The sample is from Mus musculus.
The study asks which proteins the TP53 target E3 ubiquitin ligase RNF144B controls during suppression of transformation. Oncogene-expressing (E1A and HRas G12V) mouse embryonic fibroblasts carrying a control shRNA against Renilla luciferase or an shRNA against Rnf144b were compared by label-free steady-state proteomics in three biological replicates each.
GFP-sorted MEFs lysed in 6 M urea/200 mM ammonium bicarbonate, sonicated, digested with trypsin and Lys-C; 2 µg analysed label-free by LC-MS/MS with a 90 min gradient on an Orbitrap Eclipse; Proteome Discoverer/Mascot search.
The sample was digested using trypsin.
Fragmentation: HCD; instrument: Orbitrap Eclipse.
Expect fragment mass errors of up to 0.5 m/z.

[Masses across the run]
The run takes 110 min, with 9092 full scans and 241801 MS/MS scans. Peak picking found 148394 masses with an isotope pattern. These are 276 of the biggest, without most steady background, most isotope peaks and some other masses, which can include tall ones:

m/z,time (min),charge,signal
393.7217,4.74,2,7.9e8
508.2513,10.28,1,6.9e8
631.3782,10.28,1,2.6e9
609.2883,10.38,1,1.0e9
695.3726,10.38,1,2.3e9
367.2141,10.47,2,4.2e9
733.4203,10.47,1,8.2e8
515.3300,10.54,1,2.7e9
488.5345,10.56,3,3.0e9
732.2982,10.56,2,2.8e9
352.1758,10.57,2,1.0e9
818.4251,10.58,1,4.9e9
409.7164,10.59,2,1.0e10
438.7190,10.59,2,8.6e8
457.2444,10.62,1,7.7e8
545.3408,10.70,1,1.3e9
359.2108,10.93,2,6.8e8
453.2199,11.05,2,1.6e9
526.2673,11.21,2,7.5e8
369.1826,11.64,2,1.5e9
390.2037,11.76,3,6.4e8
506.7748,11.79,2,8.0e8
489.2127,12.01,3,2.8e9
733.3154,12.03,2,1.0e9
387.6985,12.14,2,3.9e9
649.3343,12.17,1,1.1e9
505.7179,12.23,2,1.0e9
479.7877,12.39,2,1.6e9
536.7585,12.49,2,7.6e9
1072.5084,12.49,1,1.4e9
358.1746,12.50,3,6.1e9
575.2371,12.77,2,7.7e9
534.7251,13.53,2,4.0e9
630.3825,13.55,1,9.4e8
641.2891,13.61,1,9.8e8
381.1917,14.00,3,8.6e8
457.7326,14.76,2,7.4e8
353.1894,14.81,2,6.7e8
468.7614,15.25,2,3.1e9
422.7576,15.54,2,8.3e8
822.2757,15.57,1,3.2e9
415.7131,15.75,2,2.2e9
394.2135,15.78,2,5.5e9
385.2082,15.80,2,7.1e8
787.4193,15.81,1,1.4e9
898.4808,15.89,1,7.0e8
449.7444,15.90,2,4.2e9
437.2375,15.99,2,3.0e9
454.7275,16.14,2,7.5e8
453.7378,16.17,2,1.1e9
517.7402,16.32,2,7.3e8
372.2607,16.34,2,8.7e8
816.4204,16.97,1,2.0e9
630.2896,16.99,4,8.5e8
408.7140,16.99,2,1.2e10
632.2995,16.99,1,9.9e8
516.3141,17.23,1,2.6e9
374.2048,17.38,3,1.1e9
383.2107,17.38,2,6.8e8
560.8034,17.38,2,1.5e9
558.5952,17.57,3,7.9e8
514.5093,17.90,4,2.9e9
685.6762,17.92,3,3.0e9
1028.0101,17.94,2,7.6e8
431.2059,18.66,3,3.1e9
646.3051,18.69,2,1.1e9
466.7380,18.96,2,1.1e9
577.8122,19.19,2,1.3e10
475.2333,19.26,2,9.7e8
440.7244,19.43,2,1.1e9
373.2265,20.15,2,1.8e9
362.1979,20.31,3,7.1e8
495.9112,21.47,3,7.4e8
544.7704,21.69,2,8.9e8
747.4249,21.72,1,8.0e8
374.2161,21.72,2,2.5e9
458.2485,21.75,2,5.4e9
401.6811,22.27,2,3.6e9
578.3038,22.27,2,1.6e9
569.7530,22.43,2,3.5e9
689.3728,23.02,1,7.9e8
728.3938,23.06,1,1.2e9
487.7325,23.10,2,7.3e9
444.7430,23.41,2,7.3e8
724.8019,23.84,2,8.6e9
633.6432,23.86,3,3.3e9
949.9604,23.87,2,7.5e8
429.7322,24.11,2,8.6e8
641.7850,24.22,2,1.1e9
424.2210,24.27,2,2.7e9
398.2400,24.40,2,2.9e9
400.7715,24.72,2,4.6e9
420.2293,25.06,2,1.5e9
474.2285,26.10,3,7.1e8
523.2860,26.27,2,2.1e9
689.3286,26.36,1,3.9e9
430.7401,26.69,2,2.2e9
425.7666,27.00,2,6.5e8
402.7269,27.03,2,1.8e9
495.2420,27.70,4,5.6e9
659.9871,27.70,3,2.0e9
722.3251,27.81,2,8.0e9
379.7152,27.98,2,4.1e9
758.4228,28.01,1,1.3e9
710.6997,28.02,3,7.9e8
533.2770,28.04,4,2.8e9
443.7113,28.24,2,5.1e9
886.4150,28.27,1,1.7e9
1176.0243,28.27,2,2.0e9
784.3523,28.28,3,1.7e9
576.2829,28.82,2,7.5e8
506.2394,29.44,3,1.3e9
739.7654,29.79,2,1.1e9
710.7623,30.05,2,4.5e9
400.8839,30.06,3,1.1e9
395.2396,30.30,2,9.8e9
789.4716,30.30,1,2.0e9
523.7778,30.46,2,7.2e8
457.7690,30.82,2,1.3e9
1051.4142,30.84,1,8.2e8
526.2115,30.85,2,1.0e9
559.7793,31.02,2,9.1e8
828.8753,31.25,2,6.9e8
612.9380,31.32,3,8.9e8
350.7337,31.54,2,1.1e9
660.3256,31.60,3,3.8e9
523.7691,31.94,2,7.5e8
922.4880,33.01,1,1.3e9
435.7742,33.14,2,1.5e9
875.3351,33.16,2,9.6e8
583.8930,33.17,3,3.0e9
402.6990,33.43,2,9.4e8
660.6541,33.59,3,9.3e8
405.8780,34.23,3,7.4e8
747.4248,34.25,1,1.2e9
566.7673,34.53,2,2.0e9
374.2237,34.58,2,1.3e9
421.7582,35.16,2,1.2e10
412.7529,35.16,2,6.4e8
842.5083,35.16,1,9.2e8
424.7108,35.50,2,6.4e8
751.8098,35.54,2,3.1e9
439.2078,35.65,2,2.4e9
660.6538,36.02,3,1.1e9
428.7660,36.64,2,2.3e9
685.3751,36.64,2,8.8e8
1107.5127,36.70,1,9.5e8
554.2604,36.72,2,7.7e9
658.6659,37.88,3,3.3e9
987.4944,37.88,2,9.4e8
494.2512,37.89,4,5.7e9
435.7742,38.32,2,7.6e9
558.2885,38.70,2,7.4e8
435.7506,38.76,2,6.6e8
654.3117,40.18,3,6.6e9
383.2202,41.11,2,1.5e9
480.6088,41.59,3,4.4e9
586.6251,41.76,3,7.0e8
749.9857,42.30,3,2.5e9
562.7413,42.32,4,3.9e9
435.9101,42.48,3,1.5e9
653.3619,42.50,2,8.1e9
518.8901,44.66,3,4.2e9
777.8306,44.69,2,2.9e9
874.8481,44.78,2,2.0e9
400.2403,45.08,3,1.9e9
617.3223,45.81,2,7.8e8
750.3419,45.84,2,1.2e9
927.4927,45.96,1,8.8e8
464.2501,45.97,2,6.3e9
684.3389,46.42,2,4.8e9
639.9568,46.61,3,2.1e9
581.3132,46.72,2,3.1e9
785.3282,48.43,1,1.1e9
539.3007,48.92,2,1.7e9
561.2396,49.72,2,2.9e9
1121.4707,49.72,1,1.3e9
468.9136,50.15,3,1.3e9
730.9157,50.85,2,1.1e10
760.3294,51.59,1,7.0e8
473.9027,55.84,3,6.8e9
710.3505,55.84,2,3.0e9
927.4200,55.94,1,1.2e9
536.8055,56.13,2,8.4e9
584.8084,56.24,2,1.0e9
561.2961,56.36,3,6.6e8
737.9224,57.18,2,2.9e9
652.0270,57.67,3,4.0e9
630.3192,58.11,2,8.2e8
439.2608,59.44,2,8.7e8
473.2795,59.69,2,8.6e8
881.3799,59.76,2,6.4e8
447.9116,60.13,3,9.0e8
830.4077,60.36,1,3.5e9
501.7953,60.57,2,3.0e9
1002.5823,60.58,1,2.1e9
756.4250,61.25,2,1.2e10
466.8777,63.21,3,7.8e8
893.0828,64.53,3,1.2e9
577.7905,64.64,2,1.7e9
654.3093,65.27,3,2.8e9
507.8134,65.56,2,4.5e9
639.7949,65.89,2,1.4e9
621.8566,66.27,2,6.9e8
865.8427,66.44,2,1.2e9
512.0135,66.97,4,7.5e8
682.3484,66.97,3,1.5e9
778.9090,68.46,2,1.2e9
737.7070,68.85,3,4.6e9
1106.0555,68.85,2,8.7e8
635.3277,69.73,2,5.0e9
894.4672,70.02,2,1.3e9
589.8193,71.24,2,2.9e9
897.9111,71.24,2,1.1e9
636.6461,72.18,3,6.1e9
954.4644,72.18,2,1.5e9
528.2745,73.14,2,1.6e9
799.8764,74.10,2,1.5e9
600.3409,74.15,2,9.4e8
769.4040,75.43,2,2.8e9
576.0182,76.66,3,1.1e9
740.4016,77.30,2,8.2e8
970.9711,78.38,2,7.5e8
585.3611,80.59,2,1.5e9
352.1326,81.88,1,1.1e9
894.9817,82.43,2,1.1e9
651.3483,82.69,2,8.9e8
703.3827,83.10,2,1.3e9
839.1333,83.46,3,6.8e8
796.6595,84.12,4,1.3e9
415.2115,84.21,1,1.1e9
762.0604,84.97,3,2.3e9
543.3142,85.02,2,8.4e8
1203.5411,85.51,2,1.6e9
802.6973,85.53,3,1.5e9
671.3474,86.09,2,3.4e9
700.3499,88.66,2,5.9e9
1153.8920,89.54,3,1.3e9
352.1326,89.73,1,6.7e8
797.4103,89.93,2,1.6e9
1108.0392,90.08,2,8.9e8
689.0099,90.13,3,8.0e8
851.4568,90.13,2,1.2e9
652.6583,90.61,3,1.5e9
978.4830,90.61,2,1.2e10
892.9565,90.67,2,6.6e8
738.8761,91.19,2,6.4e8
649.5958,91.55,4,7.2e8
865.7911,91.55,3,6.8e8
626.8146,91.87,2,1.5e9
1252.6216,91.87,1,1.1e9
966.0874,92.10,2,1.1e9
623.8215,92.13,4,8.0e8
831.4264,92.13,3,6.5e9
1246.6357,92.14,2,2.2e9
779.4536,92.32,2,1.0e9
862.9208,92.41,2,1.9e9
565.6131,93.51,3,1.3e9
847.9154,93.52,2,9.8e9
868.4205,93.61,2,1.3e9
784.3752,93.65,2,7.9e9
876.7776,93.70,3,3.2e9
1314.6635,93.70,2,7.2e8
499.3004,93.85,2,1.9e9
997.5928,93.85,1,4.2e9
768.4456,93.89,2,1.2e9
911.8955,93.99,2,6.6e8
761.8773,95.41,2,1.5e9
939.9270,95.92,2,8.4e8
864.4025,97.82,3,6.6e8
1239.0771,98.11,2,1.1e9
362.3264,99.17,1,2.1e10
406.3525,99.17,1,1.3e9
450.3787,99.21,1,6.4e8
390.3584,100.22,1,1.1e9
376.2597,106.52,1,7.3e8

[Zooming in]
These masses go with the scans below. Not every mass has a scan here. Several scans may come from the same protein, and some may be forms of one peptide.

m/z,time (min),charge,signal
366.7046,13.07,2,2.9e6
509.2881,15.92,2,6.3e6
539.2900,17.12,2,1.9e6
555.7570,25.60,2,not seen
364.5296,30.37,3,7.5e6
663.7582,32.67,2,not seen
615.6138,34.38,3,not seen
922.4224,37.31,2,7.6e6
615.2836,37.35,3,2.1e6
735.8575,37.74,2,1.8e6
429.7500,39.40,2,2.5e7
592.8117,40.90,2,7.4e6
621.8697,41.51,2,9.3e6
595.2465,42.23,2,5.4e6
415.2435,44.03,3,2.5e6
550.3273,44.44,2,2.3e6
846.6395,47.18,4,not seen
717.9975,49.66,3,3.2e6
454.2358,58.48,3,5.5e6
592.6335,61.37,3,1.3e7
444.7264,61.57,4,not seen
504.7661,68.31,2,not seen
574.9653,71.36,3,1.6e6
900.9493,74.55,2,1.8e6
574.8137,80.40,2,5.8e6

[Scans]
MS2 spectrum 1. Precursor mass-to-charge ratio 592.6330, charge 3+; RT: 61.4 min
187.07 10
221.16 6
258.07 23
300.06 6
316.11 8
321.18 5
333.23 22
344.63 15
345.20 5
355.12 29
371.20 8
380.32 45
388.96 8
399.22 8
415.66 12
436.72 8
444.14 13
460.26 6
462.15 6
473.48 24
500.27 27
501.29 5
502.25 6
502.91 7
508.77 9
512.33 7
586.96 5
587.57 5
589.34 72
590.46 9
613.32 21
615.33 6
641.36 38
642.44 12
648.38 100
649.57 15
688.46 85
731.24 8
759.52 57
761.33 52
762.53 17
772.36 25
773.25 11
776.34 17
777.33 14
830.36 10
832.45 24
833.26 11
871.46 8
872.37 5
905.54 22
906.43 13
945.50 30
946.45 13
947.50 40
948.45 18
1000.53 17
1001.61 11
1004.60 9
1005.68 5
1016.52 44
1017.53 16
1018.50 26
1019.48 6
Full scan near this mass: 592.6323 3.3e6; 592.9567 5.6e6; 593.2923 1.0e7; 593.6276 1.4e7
Putative IDs:
1. RAGLNEMVEYITHSR - confident, 99%
Explained peaks:
321.18,b6 2+
380.32,b4-H2O
388.96,y6 2+
399.22,y3
436.72,b8 2+
460.26,y11 3+
500.27,y4
501.29,y4 13C
502.91,y8 2+
512.33,b5
586.96,prec-H2O 3+
613.32,y5
641.36,b6
642.44,b6 13C
772.36,b7
773.25,b7 13C
776.34,y6
871.46,b8
872.37,b8 13C
905.54,y7
906.43,y7 13C
1000.53,b9
1001.61,b9 13C
1004.60,y8
1005.68,y8 13C

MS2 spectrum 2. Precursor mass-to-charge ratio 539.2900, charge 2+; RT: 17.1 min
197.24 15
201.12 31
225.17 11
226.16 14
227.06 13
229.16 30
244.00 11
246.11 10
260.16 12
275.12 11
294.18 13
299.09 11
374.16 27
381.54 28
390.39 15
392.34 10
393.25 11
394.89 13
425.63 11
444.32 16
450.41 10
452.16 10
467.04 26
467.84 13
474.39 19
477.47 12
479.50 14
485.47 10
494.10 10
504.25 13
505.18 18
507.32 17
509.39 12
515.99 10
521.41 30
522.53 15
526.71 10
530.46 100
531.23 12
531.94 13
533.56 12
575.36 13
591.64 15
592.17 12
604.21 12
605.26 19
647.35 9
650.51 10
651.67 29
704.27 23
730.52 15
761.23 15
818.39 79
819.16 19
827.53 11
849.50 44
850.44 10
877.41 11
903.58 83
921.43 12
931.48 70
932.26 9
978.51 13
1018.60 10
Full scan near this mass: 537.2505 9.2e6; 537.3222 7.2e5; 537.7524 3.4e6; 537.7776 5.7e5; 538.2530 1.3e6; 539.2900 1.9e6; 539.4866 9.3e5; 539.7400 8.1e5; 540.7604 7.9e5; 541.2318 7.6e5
Putative IDs:
1. RMSVTEGGIK - confident, 99%
Explained peaks:
260.16,y2 or a2
374.16,y4
530.46,prec-H2O 2+
575.36,b5
604.21,y6
704.27,b6
818.39,b8
921.43,y9
931.48,b9

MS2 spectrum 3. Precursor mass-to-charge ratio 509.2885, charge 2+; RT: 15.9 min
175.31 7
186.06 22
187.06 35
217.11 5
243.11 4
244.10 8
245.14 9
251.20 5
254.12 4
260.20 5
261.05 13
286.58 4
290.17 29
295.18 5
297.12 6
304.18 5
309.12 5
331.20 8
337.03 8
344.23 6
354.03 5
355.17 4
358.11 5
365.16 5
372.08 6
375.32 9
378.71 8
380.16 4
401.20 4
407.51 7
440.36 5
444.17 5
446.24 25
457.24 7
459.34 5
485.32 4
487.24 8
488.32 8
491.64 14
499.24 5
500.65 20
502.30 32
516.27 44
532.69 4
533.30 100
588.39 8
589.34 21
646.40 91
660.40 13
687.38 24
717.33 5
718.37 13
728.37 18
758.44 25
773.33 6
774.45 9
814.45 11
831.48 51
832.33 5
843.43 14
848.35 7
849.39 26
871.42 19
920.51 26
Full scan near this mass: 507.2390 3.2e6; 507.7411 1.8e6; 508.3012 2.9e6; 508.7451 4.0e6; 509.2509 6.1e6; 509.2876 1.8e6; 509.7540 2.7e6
Putative IDs:
1. RSSQLDALK - likely, 75%
2. RSQSLDALK - unlikely, 25%
Explained peaks under the best match:
243.11,y2-NH3
244.10,b2
260.20,y2
331.20,b3 or y3
378.71,y7-H2O 2+
446.24,y4
459.34,b4
687.38,y6 or b6
758.44,b7
774.45,y7
843.43,y8-H2O or a8
871.42,b8

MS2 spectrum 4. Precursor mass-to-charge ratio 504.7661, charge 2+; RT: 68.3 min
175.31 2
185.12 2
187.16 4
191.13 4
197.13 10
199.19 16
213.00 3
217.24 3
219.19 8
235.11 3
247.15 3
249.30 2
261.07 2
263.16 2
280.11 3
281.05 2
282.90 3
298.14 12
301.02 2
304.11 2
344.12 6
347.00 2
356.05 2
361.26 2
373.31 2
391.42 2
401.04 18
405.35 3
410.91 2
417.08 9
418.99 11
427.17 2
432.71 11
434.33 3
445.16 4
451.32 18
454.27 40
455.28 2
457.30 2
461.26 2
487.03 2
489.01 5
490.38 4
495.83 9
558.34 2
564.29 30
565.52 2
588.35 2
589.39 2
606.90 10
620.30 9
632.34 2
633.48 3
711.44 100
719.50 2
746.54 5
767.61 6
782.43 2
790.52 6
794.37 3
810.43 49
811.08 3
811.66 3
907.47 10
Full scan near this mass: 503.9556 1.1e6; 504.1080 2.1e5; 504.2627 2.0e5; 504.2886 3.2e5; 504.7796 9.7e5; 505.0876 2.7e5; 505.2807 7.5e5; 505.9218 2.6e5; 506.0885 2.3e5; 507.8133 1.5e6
Putative IDs:
1. TPVHEAAQR - probable, 90%
Explained peaks:
199.19,b2
280.11,b3-H2O
298.14,b3
454.27,y8 2+
495.83,prec-H2O 2+
564.29,b5
711.44,y6
810.43,y7
907.47,y8

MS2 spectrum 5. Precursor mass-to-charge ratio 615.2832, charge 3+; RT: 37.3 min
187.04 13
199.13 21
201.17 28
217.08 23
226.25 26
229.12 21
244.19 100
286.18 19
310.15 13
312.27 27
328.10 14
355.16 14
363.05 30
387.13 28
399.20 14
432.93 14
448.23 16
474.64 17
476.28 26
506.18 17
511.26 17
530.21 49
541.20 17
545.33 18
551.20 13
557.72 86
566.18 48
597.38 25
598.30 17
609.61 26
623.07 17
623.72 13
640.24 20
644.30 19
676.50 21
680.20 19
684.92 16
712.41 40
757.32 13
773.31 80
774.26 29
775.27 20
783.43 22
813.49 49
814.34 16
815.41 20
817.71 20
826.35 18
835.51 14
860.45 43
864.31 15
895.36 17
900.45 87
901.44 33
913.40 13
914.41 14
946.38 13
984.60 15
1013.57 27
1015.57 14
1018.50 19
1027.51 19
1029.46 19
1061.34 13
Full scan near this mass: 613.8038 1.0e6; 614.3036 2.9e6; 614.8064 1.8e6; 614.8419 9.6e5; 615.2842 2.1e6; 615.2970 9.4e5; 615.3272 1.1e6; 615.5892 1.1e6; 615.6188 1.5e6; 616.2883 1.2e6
Putative IDs:
1. VADPQEGESASPMVSDPK - confident, 99%
Explained peaks:
244.19,y2
286.18,b3
511.26,b5
545.33,y5
609.61,prec-H2O 3+
640.24,b6
676.50,y6
773.31,y7
774.26,y7 13C
826.35,b8
860.45,y8
913.40,b9
984.60,b10
1018.50,y10

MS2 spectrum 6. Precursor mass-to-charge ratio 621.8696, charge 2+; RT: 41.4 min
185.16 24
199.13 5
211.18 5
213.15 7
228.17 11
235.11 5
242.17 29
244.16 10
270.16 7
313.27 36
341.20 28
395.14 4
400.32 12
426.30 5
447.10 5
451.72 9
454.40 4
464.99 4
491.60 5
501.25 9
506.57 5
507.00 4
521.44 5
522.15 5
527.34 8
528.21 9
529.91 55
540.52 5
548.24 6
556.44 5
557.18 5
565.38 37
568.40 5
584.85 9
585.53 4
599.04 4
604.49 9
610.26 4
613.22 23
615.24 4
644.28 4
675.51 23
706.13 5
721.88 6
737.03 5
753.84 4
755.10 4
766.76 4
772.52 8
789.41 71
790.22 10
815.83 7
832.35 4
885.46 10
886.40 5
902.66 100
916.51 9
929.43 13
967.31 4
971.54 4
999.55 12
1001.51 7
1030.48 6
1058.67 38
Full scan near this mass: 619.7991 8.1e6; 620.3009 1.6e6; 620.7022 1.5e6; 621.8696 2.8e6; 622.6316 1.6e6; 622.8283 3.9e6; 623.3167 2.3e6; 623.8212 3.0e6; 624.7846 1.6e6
Putative IDs:
1. LAGVINFQRPK - confident, 99%
Explained peaks:
185.16,b2
242.17,b3
244.16,y2
313.27,a4
341.20,b4
400.32,y3
426.30,a5
451.72,y7 2+
454.40,b5
501.25,y8 2+
528.21,y4
529.91,y9 2+
565.38,y10 2+
568.40,b6
675.51,y5
772.52,y6-NH3
789.41,y6
790.22,y6 13C
885.46,y7-NH3
886.40,y7-NH3 13C
902.66,y7
999.55,b9
1001.51,y8
1058.67,y9

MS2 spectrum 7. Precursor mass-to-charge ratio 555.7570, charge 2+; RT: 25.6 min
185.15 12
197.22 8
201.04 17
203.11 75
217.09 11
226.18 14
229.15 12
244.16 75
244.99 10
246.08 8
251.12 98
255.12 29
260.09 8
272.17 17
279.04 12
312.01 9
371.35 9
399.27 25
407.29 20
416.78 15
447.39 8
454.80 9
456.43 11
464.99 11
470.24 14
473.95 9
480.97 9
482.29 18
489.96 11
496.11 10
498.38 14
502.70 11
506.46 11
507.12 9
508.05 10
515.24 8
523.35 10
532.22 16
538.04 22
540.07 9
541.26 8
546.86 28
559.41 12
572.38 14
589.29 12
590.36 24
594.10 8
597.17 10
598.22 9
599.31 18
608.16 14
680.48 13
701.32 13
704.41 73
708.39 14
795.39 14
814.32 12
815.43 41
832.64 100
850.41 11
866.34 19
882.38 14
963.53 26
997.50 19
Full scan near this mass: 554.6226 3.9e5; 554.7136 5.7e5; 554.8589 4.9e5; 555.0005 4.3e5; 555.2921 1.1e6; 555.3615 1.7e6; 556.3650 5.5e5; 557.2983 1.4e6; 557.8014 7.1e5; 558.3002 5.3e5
Putative IDs:
1. FMQNSC(cam)VPK - confident, 99%
Explained peaks:
226.18,y2-H2O
244.16,y2
251.12,a2
279.04,b2
407.29,b3
416.78,y7 2+
482.29,y8 2+
546.86,prec-H2O 2+
572.38,y5-H2O
590.36,y5 or b5-H2O
704.41,y6
815.43,y7-NH3
832.64,y7
850.41,b7-NH3
963.53,y8

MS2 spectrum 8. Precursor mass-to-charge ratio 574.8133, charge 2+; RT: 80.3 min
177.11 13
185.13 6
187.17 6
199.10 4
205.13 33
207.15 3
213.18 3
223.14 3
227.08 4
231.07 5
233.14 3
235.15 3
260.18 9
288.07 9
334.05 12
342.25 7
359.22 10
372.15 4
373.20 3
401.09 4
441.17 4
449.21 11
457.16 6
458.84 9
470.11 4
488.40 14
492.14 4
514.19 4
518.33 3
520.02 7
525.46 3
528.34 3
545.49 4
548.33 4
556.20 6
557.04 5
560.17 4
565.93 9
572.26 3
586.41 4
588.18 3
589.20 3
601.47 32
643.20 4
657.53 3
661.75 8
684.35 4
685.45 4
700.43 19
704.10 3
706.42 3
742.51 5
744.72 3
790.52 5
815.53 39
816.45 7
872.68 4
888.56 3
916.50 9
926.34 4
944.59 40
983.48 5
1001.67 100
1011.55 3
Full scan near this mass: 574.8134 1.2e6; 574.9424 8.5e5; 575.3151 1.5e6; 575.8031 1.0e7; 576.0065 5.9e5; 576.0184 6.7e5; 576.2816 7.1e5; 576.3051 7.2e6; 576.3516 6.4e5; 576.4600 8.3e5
Putative IDs:
1. FGEDVLEVIK - confident, 99%
Explained peaks:
177.11,a2
187.17,b2-H2O
205.13,b2
260.18,y2
334.05,b3
359.22,y3
449.21,b4
488.40,y4
548.33,b5
565.93,prec-H2O 2+
601.47,y5
700.43,y6
790.52,b7
815.53,y7
816.45,y7 13C
944.59,y8
983.48,y9-H2O
1001.67,y9

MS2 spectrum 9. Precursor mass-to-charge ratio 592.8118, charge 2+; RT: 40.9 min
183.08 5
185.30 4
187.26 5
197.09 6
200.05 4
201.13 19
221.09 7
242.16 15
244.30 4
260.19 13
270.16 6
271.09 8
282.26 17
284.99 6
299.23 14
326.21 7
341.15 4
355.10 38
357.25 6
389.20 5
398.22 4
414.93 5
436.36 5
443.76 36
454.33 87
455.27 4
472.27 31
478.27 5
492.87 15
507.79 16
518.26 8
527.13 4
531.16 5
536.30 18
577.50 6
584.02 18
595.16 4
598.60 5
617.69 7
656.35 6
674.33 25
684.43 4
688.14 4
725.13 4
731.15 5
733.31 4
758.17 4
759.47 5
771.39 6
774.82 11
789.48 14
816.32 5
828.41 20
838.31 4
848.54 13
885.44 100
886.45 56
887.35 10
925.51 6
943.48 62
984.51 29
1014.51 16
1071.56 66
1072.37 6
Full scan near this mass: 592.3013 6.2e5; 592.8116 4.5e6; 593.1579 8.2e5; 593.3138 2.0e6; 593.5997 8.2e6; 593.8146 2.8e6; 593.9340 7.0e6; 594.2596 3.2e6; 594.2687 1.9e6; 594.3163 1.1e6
Putative IDs:
1. LSVGGDSDPPLK - confident, 99%
Explained peaks:
183.08,b2-H2O
201.13,b2
242.16,y2-H2O
260.19,y2
282.26,b3-H2O
436.36,y4-H2O
454.33,y4
455.27,y4 13C
492.87,y10 2+
536.30,y11 2+
584.02,prec-H2O 2+
656.35,y6
771.39,y7
828.41,y8 or b9
885.44,y9
886.45,y9 13C
925.51,b10
984.51,y10
1071.56,y11
1072.37,y11 13C

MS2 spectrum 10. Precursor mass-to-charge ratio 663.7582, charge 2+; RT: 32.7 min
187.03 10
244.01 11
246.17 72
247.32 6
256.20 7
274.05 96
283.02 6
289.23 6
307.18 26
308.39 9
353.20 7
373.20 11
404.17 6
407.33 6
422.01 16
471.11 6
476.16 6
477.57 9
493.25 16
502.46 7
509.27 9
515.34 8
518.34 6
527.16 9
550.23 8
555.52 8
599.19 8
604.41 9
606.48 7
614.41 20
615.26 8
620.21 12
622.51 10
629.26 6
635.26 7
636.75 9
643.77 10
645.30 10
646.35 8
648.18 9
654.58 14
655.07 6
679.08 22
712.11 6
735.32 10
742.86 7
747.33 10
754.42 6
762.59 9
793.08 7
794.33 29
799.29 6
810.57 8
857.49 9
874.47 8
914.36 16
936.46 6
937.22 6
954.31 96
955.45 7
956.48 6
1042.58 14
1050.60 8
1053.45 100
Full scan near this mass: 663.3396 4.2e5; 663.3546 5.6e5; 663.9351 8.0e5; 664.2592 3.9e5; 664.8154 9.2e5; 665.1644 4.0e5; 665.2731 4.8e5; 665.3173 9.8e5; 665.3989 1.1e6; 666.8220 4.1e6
Putative IDs:
1. SWVC(cam)DGEADC(cam)K - confident, 99%
Explained peaks:
246.17,a2
256.20,b2-H2O
274.05,b2
289.23,y2-H2O
307.18,y2
373.20,b3
404.17,y3-H2O
476.16,y4-NH3
493.25,y4
515.34,b4-H2O
527.16,y9 2+
620.21,y10 2+ or a5
648.18,b5
654.58,prec-H2O 2+
794.33,y7
936.46,y8-H2O
954.31,y8
955.45,y8 13C
1053.45,y9

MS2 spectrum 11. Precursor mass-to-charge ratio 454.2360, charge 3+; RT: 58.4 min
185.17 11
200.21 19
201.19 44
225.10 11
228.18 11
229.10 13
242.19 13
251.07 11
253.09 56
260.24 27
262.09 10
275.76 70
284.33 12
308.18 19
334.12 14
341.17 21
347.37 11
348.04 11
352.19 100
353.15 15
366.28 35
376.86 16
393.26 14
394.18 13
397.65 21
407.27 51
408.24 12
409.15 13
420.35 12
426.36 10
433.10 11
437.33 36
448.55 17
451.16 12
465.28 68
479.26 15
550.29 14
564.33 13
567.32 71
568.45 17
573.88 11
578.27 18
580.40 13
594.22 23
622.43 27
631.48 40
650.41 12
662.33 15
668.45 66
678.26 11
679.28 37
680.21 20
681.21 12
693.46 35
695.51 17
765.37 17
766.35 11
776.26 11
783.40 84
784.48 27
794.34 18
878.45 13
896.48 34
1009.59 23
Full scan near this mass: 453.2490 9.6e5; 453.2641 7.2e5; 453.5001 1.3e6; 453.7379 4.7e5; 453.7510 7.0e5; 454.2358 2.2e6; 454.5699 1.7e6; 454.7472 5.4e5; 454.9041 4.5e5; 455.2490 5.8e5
Putative IDs:
1. VDHIIDTC(cam)FLK - confident, 99%
Explained peaks:
242.19,y2-H2O
260.24,y2
284.33,y4 2+
347.37,b6 2+
352.19,b3
353.15,b3 13C
397.65,b7 2+
407.27,y3
408.24,y3 13C
437.33,a4
465.28,b4
550.29,y4-NH3
567.32,y4
568.45,y4 13C
573.88,y9 2+
578.27,b5
631.48,y10 2+
668.45,y5
693.46,b6
783.40,y6
784.48,y6 13C
794.34,b7
896.48,y7
1009.59,y8

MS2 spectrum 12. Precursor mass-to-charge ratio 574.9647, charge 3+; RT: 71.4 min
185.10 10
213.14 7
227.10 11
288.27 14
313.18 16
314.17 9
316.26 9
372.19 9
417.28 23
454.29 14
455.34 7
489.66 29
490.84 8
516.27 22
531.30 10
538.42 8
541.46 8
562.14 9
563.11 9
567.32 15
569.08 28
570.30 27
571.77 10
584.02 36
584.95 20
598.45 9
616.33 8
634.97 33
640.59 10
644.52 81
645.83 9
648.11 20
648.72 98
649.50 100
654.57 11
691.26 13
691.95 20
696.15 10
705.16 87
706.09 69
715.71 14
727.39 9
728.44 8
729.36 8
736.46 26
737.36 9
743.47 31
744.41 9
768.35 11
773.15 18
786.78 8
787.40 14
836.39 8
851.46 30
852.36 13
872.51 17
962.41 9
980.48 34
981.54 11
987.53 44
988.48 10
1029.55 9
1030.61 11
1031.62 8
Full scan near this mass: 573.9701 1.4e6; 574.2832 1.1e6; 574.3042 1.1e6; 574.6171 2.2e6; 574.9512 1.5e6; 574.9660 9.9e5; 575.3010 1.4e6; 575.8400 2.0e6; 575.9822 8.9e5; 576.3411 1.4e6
Putative IDs:
1. RWSTLVEDYGVELR - confident, 99%
Explained peaks:
288.27,y2
372.19,b6 2+
417.28,y3
516.27,y4
531.30,b4
569.08,prec-H2O 3+
616.33,a5
644.52,b5
736.46,y6
737.36,y6 13C
743.47,b6
744.41,b6 13C
851.46,y7
852.36,y7 13C
872.51,b7
980.48,y8
981.54,y8 13C
987.53,b8
988.48,b8 13C

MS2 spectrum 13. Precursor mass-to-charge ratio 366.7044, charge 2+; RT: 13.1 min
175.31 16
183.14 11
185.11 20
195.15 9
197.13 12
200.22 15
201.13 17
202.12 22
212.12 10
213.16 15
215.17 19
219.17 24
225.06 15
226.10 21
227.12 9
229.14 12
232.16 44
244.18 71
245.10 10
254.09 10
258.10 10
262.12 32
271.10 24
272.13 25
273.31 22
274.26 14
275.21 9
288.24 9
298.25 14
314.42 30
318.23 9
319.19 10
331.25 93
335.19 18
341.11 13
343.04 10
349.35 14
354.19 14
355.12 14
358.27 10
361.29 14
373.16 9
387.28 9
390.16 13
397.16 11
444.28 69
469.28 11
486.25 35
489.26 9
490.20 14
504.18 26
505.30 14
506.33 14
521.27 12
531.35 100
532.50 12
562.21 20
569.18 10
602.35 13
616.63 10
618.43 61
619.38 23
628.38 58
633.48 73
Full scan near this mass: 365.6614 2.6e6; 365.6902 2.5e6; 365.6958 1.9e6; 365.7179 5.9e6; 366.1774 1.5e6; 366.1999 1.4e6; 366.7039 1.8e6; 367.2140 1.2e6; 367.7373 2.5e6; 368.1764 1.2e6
Putative IDs:
1. NSSLVGR - confident, 99%
Explained peaks:
185.11,b2-NH3
202.12,b2
215.17,y2-NH3
232.16,y2
271.10,b3-H2O
272.13,b3-NH3
331.25,y3
444.28,y4
531.35,y5
532.50,y5 13C
618.43,y6
619.38,y6 13C

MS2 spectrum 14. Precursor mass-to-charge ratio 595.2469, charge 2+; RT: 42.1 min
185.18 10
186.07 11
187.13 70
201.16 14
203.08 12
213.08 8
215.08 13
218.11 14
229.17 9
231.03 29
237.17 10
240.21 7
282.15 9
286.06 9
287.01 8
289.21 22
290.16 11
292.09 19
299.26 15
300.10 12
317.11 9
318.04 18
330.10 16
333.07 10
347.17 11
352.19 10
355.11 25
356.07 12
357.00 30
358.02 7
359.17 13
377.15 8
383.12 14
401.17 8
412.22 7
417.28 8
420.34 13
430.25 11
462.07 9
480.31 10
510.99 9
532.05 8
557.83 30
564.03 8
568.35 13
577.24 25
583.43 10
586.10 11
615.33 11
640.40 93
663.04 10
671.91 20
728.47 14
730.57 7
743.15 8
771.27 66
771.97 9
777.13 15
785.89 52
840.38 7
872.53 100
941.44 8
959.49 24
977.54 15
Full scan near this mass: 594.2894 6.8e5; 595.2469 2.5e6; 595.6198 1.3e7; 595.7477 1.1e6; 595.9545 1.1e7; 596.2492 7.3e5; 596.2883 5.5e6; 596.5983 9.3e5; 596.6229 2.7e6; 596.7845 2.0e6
Putative IDs:
1. DN(deam)STMGYMAAK - probable, 90%
Explained peaks:
201.16,y2-NH3
203.08,a2
213.08,b2-H2O
218.11,y2
231.03,b2
289.21,y3
292.09,y5 2+
318.04,b3
401.17,b4-H2O
420.34,y4
480.31,y9 2+
532.05,b5-H2O
583.43,y5
586.10,prec-H2O 2+
640.40,y6
771.27,y7
872.53,y8
941.44,y9-H2O
959.49,y9

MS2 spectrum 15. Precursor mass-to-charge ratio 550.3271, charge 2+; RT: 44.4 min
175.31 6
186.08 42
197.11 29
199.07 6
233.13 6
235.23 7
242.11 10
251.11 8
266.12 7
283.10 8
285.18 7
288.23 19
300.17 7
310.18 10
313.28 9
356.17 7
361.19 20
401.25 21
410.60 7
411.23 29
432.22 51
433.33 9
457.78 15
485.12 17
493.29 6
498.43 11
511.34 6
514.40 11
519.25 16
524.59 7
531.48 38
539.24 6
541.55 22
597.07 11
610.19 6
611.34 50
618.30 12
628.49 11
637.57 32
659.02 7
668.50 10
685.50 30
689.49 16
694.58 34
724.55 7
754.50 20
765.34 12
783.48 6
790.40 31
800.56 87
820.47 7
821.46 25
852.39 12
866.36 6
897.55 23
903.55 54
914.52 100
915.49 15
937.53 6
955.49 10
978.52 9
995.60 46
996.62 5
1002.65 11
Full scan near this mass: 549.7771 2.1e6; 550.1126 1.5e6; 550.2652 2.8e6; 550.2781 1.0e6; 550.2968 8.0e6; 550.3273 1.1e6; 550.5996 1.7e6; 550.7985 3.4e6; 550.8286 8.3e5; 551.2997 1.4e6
Putative IDs:
1. PVLTAVSGVTR - confident, 99%
Explained peaks:
197.11,b2
251.11,y5-H2O 2+
310.18,b3
411.23,b4
432.22,y4
433.33,y4 13C
519.25,y5
541.55,prec-H2O 2+
618.30,y6
668.50,b7
689.49,y7
790.40,y8
897.55,a10
903.55,y9
1002.65,y10

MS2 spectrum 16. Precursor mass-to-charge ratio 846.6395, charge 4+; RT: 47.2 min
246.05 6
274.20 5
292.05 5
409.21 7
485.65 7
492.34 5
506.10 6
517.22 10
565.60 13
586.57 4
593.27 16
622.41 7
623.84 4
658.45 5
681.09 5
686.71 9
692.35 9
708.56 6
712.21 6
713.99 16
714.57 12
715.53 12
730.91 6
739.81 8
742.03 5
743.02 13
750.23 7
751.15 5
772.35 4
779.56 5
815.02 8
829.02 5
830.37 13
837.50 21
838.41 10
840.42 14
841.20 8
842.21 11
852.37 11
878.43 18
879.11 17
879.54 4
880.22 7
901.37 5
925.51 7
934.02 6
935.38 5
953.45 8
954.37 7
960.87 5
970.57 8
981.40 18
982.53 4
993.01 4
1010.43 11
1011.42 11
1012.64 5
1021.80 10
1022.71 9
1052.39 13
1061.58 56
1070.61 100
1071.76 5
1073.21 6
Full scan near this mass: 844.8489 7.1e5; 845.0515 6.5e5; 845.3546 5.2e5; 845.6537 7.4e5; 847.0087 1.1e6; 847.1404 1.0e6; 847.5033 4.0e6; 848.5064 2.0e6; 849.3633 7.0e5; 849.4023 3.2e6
Putative IDs:
1. FGSPHADQLGFSPSAQPHGHTFN(deam)QSSSSQWR - unlikely, 35%
2. FGSPHADQLGFSPSAQPHGHTFNQSSSSQWR selected as M+1 - unlikely, 30%
3. FGSPHADQLGFSPSAQ(deam)PHGHTFNQSSSSQWR - unlikely, 10%
4. FGSPHADQLGFSPSAQPHGHTFNQSSSSQ(deam)WR - unlikely, 5%
Explained peaks under the best match:
274.20,b3-H2O
292.05,b3
712.21,b7
830.37,y14 2+
837.50,y7
838.41,y7 13C
840.42,b8
842.21,prec-H2O 4+
879.11,y15 2+ or b25 3+
953.45,b9
954.37,b9 13C
1010.43,b10
1061.58,y19-H2O 2+
1070.61,y19 2+

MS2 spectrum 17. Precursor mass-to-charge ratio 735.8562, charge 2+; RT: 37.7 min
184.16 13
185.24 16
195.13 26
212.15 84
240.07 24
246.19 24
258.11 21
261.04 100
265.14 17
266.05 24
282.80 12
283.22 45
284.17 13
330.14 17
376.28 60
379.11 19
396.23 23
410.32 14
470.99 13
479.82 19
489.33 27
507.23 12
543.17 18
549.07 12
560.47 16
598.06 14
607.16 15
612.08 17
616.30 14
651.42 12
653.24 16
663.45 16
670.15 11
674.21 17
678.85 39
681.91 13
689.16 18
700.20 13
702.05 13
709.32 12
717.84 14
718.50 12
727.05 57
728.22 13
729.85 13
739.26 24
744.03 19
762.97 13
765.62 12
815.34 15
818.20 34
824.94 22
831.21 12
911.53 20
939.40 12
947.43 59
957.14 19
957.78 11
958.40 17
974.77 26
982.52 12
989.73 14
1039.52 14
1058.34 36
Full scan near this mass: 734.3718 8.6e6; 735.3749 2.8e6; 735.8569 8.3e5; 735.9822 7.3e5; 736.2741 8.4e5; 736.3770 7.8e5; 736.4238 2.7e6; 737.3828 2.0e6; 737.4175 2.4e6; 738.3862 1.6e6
Putative IDs:
1. NPALQEEEALN(deam)NK - probable, 90%
2. NPALQEEEALNN(deam)K - unlikely, 5%
Explained peaks under the best match:
184.16,a2
195.13,b2-NH3
212.15,b2
261.04,y2
265.14,b3-H2O
266.05,b3-NH3
283.22,b3
376.28,y3
379.11,b4-NH3
396.23,b4
489.33,y4
507.23,b5-NH3
560.47,y5
653.24,b6
678.85,y12 2+
727.05,prec-H2O 2+
818.20,y7
911.53,b8
947.43,y8
982.52,b9

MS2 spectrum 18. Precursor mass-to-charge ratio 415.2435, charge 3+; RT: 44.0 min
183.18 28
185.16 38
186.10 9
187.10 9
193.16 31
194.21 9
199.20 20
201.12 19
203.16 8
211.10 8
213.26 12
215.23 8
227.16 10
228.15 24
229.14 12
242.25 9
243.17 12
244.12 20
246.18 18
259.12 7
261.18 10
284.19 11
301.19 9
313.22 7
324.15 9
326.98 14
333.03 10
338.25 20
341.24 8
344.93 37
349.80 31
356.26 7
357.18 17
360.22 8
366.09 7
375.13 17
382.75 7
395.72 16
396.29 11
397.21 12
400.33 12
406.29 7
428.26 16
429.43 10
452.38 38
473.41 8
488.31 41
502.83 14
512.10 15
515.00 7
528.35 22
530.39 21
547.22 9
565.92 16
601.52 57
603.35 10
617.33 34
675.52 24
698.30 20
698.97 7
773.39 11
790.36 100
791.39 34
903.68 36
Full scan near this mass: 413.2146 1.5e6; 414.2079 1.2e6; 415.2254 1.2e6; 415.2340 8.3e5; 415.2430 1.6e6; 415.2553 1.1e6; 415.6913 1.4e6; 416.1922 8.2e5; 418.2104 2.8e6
Relative to scan 6, the neutral mass is about 0.98 Da heavier. Shared peaks include that scan's b2, b3, b4, y2, y3, y4, y5 and y9 2+.
Putative IDs:
1. LAGVIN(deam)FQRPK - confident, 99%
Explained peaks:
185.16,b2
242.25,b3
244.12,y2
313.22,a4
338.25,y5 2+
341.24,b4
349.80,b7-H2O 2+
395.72,y6 2+
400.33,y3
452.38,y7 2+
528.35,y4
530.39,y9 2+
565.92,y10 2+
675.52,y5
790.36,y6
791.39,y6 13C
903.68,y7

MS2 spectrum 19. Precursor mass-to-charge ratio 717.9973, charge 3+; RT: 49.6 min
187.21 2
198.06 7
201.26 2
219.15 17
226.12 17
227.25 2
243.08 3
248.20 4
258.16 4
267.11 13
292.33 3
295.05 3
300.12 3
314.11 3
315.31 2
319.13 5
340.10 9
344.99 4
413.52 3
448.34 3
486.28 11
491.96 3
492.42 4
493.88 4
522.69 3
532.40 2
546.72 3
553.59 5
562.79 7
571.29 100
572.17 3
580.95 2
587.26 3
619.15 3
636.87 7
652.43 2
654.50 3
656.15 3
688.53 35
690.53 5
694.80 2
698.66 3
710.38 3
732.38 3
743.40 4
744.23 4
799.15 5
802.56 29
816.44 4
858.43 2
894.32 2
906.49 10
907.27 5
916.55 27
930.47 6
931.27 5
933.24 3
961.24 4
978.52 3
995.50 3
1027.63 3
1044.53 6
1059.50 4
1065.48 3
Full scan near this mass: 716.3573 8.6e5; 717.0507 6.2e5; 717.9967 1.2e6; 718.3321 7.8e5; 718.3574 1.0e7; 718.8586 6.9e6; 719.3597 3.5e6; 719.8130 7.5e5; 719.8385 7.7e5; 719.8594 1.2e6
Putative IDs:
1. RSEIPC(cam)YWENQPVGC(cam)QK selected as M+1 - confident, 99%
Explained peaks:
226.12,b2-H2O
258.16,y2-NH3
486.28,b4
688.53,y6
732.38,b11 2+
743.40,b6
816.44,y7
906.49,b7
930.47,y8
931.27,y8 13C
1059.50,y9

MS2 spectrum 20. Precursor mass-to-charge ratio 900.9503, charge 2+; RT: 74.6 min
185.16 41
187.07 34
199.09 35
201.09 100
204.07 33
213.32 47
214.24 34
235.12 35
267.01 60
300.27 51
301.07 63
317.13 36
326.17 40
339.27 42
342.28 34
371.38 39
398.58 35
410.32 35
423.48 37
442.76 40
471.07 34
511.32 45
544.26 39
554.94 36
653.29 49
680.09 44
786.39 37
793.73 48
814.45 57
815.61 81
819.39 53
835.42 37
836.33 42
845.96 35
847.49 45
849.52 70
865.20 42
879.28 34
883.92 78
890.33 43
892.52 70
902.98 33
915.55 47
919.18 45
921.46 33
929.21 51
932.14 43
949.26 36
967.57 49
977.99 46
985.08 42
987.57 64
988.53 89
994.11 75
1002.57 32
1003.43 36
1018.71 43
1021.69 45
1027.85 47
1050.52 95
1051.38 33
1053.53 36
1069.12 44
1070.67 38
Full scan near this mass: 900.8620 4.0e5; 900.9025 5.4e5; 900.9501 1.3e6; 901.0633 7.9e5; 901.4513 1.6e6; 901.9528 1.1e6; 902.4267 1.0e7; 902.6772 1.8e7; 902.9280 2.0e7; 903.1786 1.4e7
Putative IDs: none found

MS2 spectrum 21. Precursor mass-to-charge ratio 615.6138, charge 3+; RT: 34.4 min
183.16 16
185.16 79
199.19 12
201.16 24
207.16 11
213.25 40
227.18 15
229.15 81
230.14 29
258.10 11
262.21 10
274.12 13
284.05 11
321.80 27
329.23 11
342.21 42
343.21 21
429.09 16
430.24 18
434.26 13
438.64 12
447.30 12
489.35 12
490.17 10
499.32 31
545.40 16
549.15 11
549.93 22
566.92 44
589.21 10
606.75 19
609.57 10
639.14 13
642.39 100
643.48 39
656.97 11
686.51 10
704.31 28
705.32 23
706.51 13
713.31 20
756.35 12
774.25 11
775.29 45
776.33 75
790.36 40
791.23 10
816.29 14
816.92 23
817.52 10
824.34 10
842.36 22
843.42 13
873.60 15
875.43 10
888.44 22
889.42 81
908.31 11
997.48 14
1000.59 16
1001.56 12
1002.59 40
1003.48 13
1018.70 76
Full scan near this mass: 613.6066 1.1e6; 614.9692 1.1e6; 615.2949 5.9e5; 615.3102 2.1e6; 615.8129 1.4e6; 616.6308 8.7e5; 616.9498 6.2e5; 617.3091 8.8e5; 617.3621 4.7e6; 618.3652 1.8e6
Putative IDs:
1. LC(cam)C(cam)PATATQEAPGPESR - probable, 90%
Explained peaks:
262.21,y2
274.12,b2
321.80,y6 2+
434.26,b3
545.40,y5
566.92,b10 2+
642.39,y6
643.48,y6 13C
713.31,y7
756.35,b7-H2O
774.25,b7
842.36,y8
843.42,y8 13C
875.43,b8

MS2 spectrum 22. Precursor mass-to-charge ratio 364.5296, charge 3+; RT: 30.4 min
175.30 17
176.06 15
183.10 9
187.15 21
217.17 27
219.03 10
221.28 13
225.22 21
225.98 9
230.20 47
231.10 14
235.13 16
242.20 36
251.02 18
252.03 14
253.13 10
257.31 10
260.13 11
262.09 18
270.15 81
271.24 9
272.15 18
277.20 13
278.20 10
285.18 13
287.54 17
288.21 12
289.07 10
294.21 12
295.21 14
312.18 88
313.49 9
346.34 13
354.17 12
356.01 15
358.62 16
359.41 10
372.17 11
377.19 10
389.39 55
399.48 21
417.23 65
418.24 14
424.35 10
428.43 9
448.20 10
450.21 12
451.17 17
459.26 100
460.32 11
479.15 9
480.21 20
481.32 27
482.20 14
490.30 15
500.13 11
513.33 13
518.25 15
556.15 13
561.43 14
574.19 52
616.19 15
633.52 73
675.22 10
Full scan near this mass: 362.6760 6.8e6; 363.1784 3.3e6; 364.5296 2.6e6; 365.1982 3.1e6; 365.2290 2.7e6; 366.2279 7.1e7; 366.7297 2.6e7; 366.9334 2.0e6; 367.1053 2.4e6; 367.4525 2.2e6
Putative IDs:
1. RLFTN(deam)FHR - confident, 99%
Explained peaks:
175.30,y1
230.20,y3 2+
242.20,a2
270.15,b2
312.18,y2
389.39,a3
417.23,b3
418.24,b3 13C
459.26,y3
460.32,y3 13C
518.25,b4
574.19,y4
633.52,b5
675.22,y5

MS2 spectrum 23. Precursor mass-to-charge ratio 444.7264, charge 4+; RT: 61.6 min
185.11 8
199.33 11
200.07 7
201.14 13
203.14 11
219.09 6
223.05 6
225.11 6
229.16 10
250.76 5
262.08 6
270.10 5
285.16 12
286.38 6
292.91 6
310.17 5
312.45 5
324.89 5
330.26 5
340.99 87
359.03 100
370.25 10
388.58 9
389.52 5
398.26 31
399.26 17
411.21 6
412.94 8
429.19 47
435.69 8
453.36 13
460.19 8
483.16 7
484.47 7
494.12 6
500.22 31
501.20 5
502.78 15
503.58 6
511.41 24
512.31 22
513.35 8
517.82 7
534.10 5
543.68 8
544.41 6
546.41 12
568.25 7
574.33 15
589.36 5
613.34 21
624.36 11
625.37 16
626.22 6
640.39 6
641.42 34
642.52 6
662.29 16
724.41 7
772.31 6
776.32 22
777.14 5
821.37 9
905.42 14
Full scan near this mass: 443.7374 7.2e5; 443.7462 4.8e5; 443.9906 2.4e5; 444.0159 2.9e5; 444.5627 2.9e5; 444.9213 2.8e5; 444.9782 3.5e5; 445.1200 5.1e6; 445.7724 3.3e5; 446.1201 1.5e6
The same neutral mass as scan 1, in a different charge state and at about the same time. Shared peaks include scan 1's b6, b7, y4, y5, y6, y7 and y8 2+.
Putative IDs:
1. RAGLNEMVEYITHSR - confident, 99%
Explained peaks:
262.08,y2
285.16,b3
370.25,a4
398.26,b4
453.36,y7 2+
500.22,y4
501.20,y4 13C
502.78,y8 2+
568.25,y9 2+
613.34,y5
641.42,b6
642.52,b6 13C
772.31,b7
776.32,y6
777.14,y6 13C
905.42,y7

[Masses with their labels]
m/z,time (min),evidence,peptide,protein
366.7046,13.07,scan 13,NSSLVGR,Dock7
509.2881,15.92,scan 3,RSSQLDALK (uncertain),"Ermp1, if the peptide is right"
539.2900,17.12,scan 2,RMSVTEGGIK,Polr2a
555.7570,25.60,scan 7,FMQNSC(cam)VPK,Ccnb1
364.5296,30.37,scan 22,RLFTN(deam)FHR,Pitpna
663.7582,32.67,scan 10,SWVC(cam)DGEADC(cam)K,Ldlr
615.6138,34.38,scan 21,LC(cam)C(cam)PATATQEAPGPESR,Znf428
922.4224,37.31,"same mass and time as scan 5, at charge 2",VADPQEGESASPMVSDPK,Ttc1
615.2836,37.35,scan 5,VADPQEGESASPMVSDPK,Ttc1
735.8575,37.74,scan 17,NPALQEEEALN(deam)NK (site uncertain),Stn1
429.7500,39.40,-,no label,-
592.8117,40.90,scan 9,LSVGGDSDPPLK,Zc3h11a
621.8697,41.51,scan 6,LAGVINFQRPK,Psmd12
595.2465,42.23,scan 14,DN(deam)STMGYMAAK,Hsp90aa1
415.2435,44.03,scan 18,LAGVIN(deam)FQRPK,Psmd12
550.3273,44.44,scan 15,PVLTAVSGVTR,Zc3h11a
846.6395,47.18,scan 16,FGSPHADQLGFSPSAQPHGHTFN(deam)QSSSSQWR (only a guess),"Rbm7, if the peptide is right"
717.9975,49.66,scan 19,RSEIPC(cam)YWENQPVGC(cam)QK selected as M+1,Zc3h11a
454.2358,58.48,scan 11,VDHIIDTC(cam)FLK,Cul4b
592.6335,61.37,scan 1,RAGLNEMVEYITHSR,Ppp2r5d
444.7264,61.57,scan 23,RAGLNEMVEYITHSR,Ppp2r5d
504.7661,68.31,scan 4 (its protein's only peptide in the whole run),TPVHEAAQR,Asb13 (rests on one peptide)
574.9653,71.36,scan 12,RWSTLVEDYGVELR,Psmd12
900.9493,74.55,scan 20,no label,-
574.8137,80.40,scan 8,FGEDVLEVIK,Dock7

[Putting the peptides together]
- Scans 6, 12 and 18: 2 peptides of 26S proteasome non-ATPase regulatory subunit 12 (Psmd12, Q9D8W5). These scans cover residues 316-329 and 409-419 of its 456 residues.
- Scans 8 and 13: 2 peptides of Dedicator of cytokinesis protein 7 (Dock7, Q8R1A4). These scans cover residues 438-444 and 1875-1884 of its 2130 residues.
- Scans 9, 15 and 19: 3 peptides of Zinc finger CCCH domain-containing protein 11A (Zc3h11a, Q6NZF1). These scans cover residues 61-77, 288-299 and 578-588 of its 792 residues.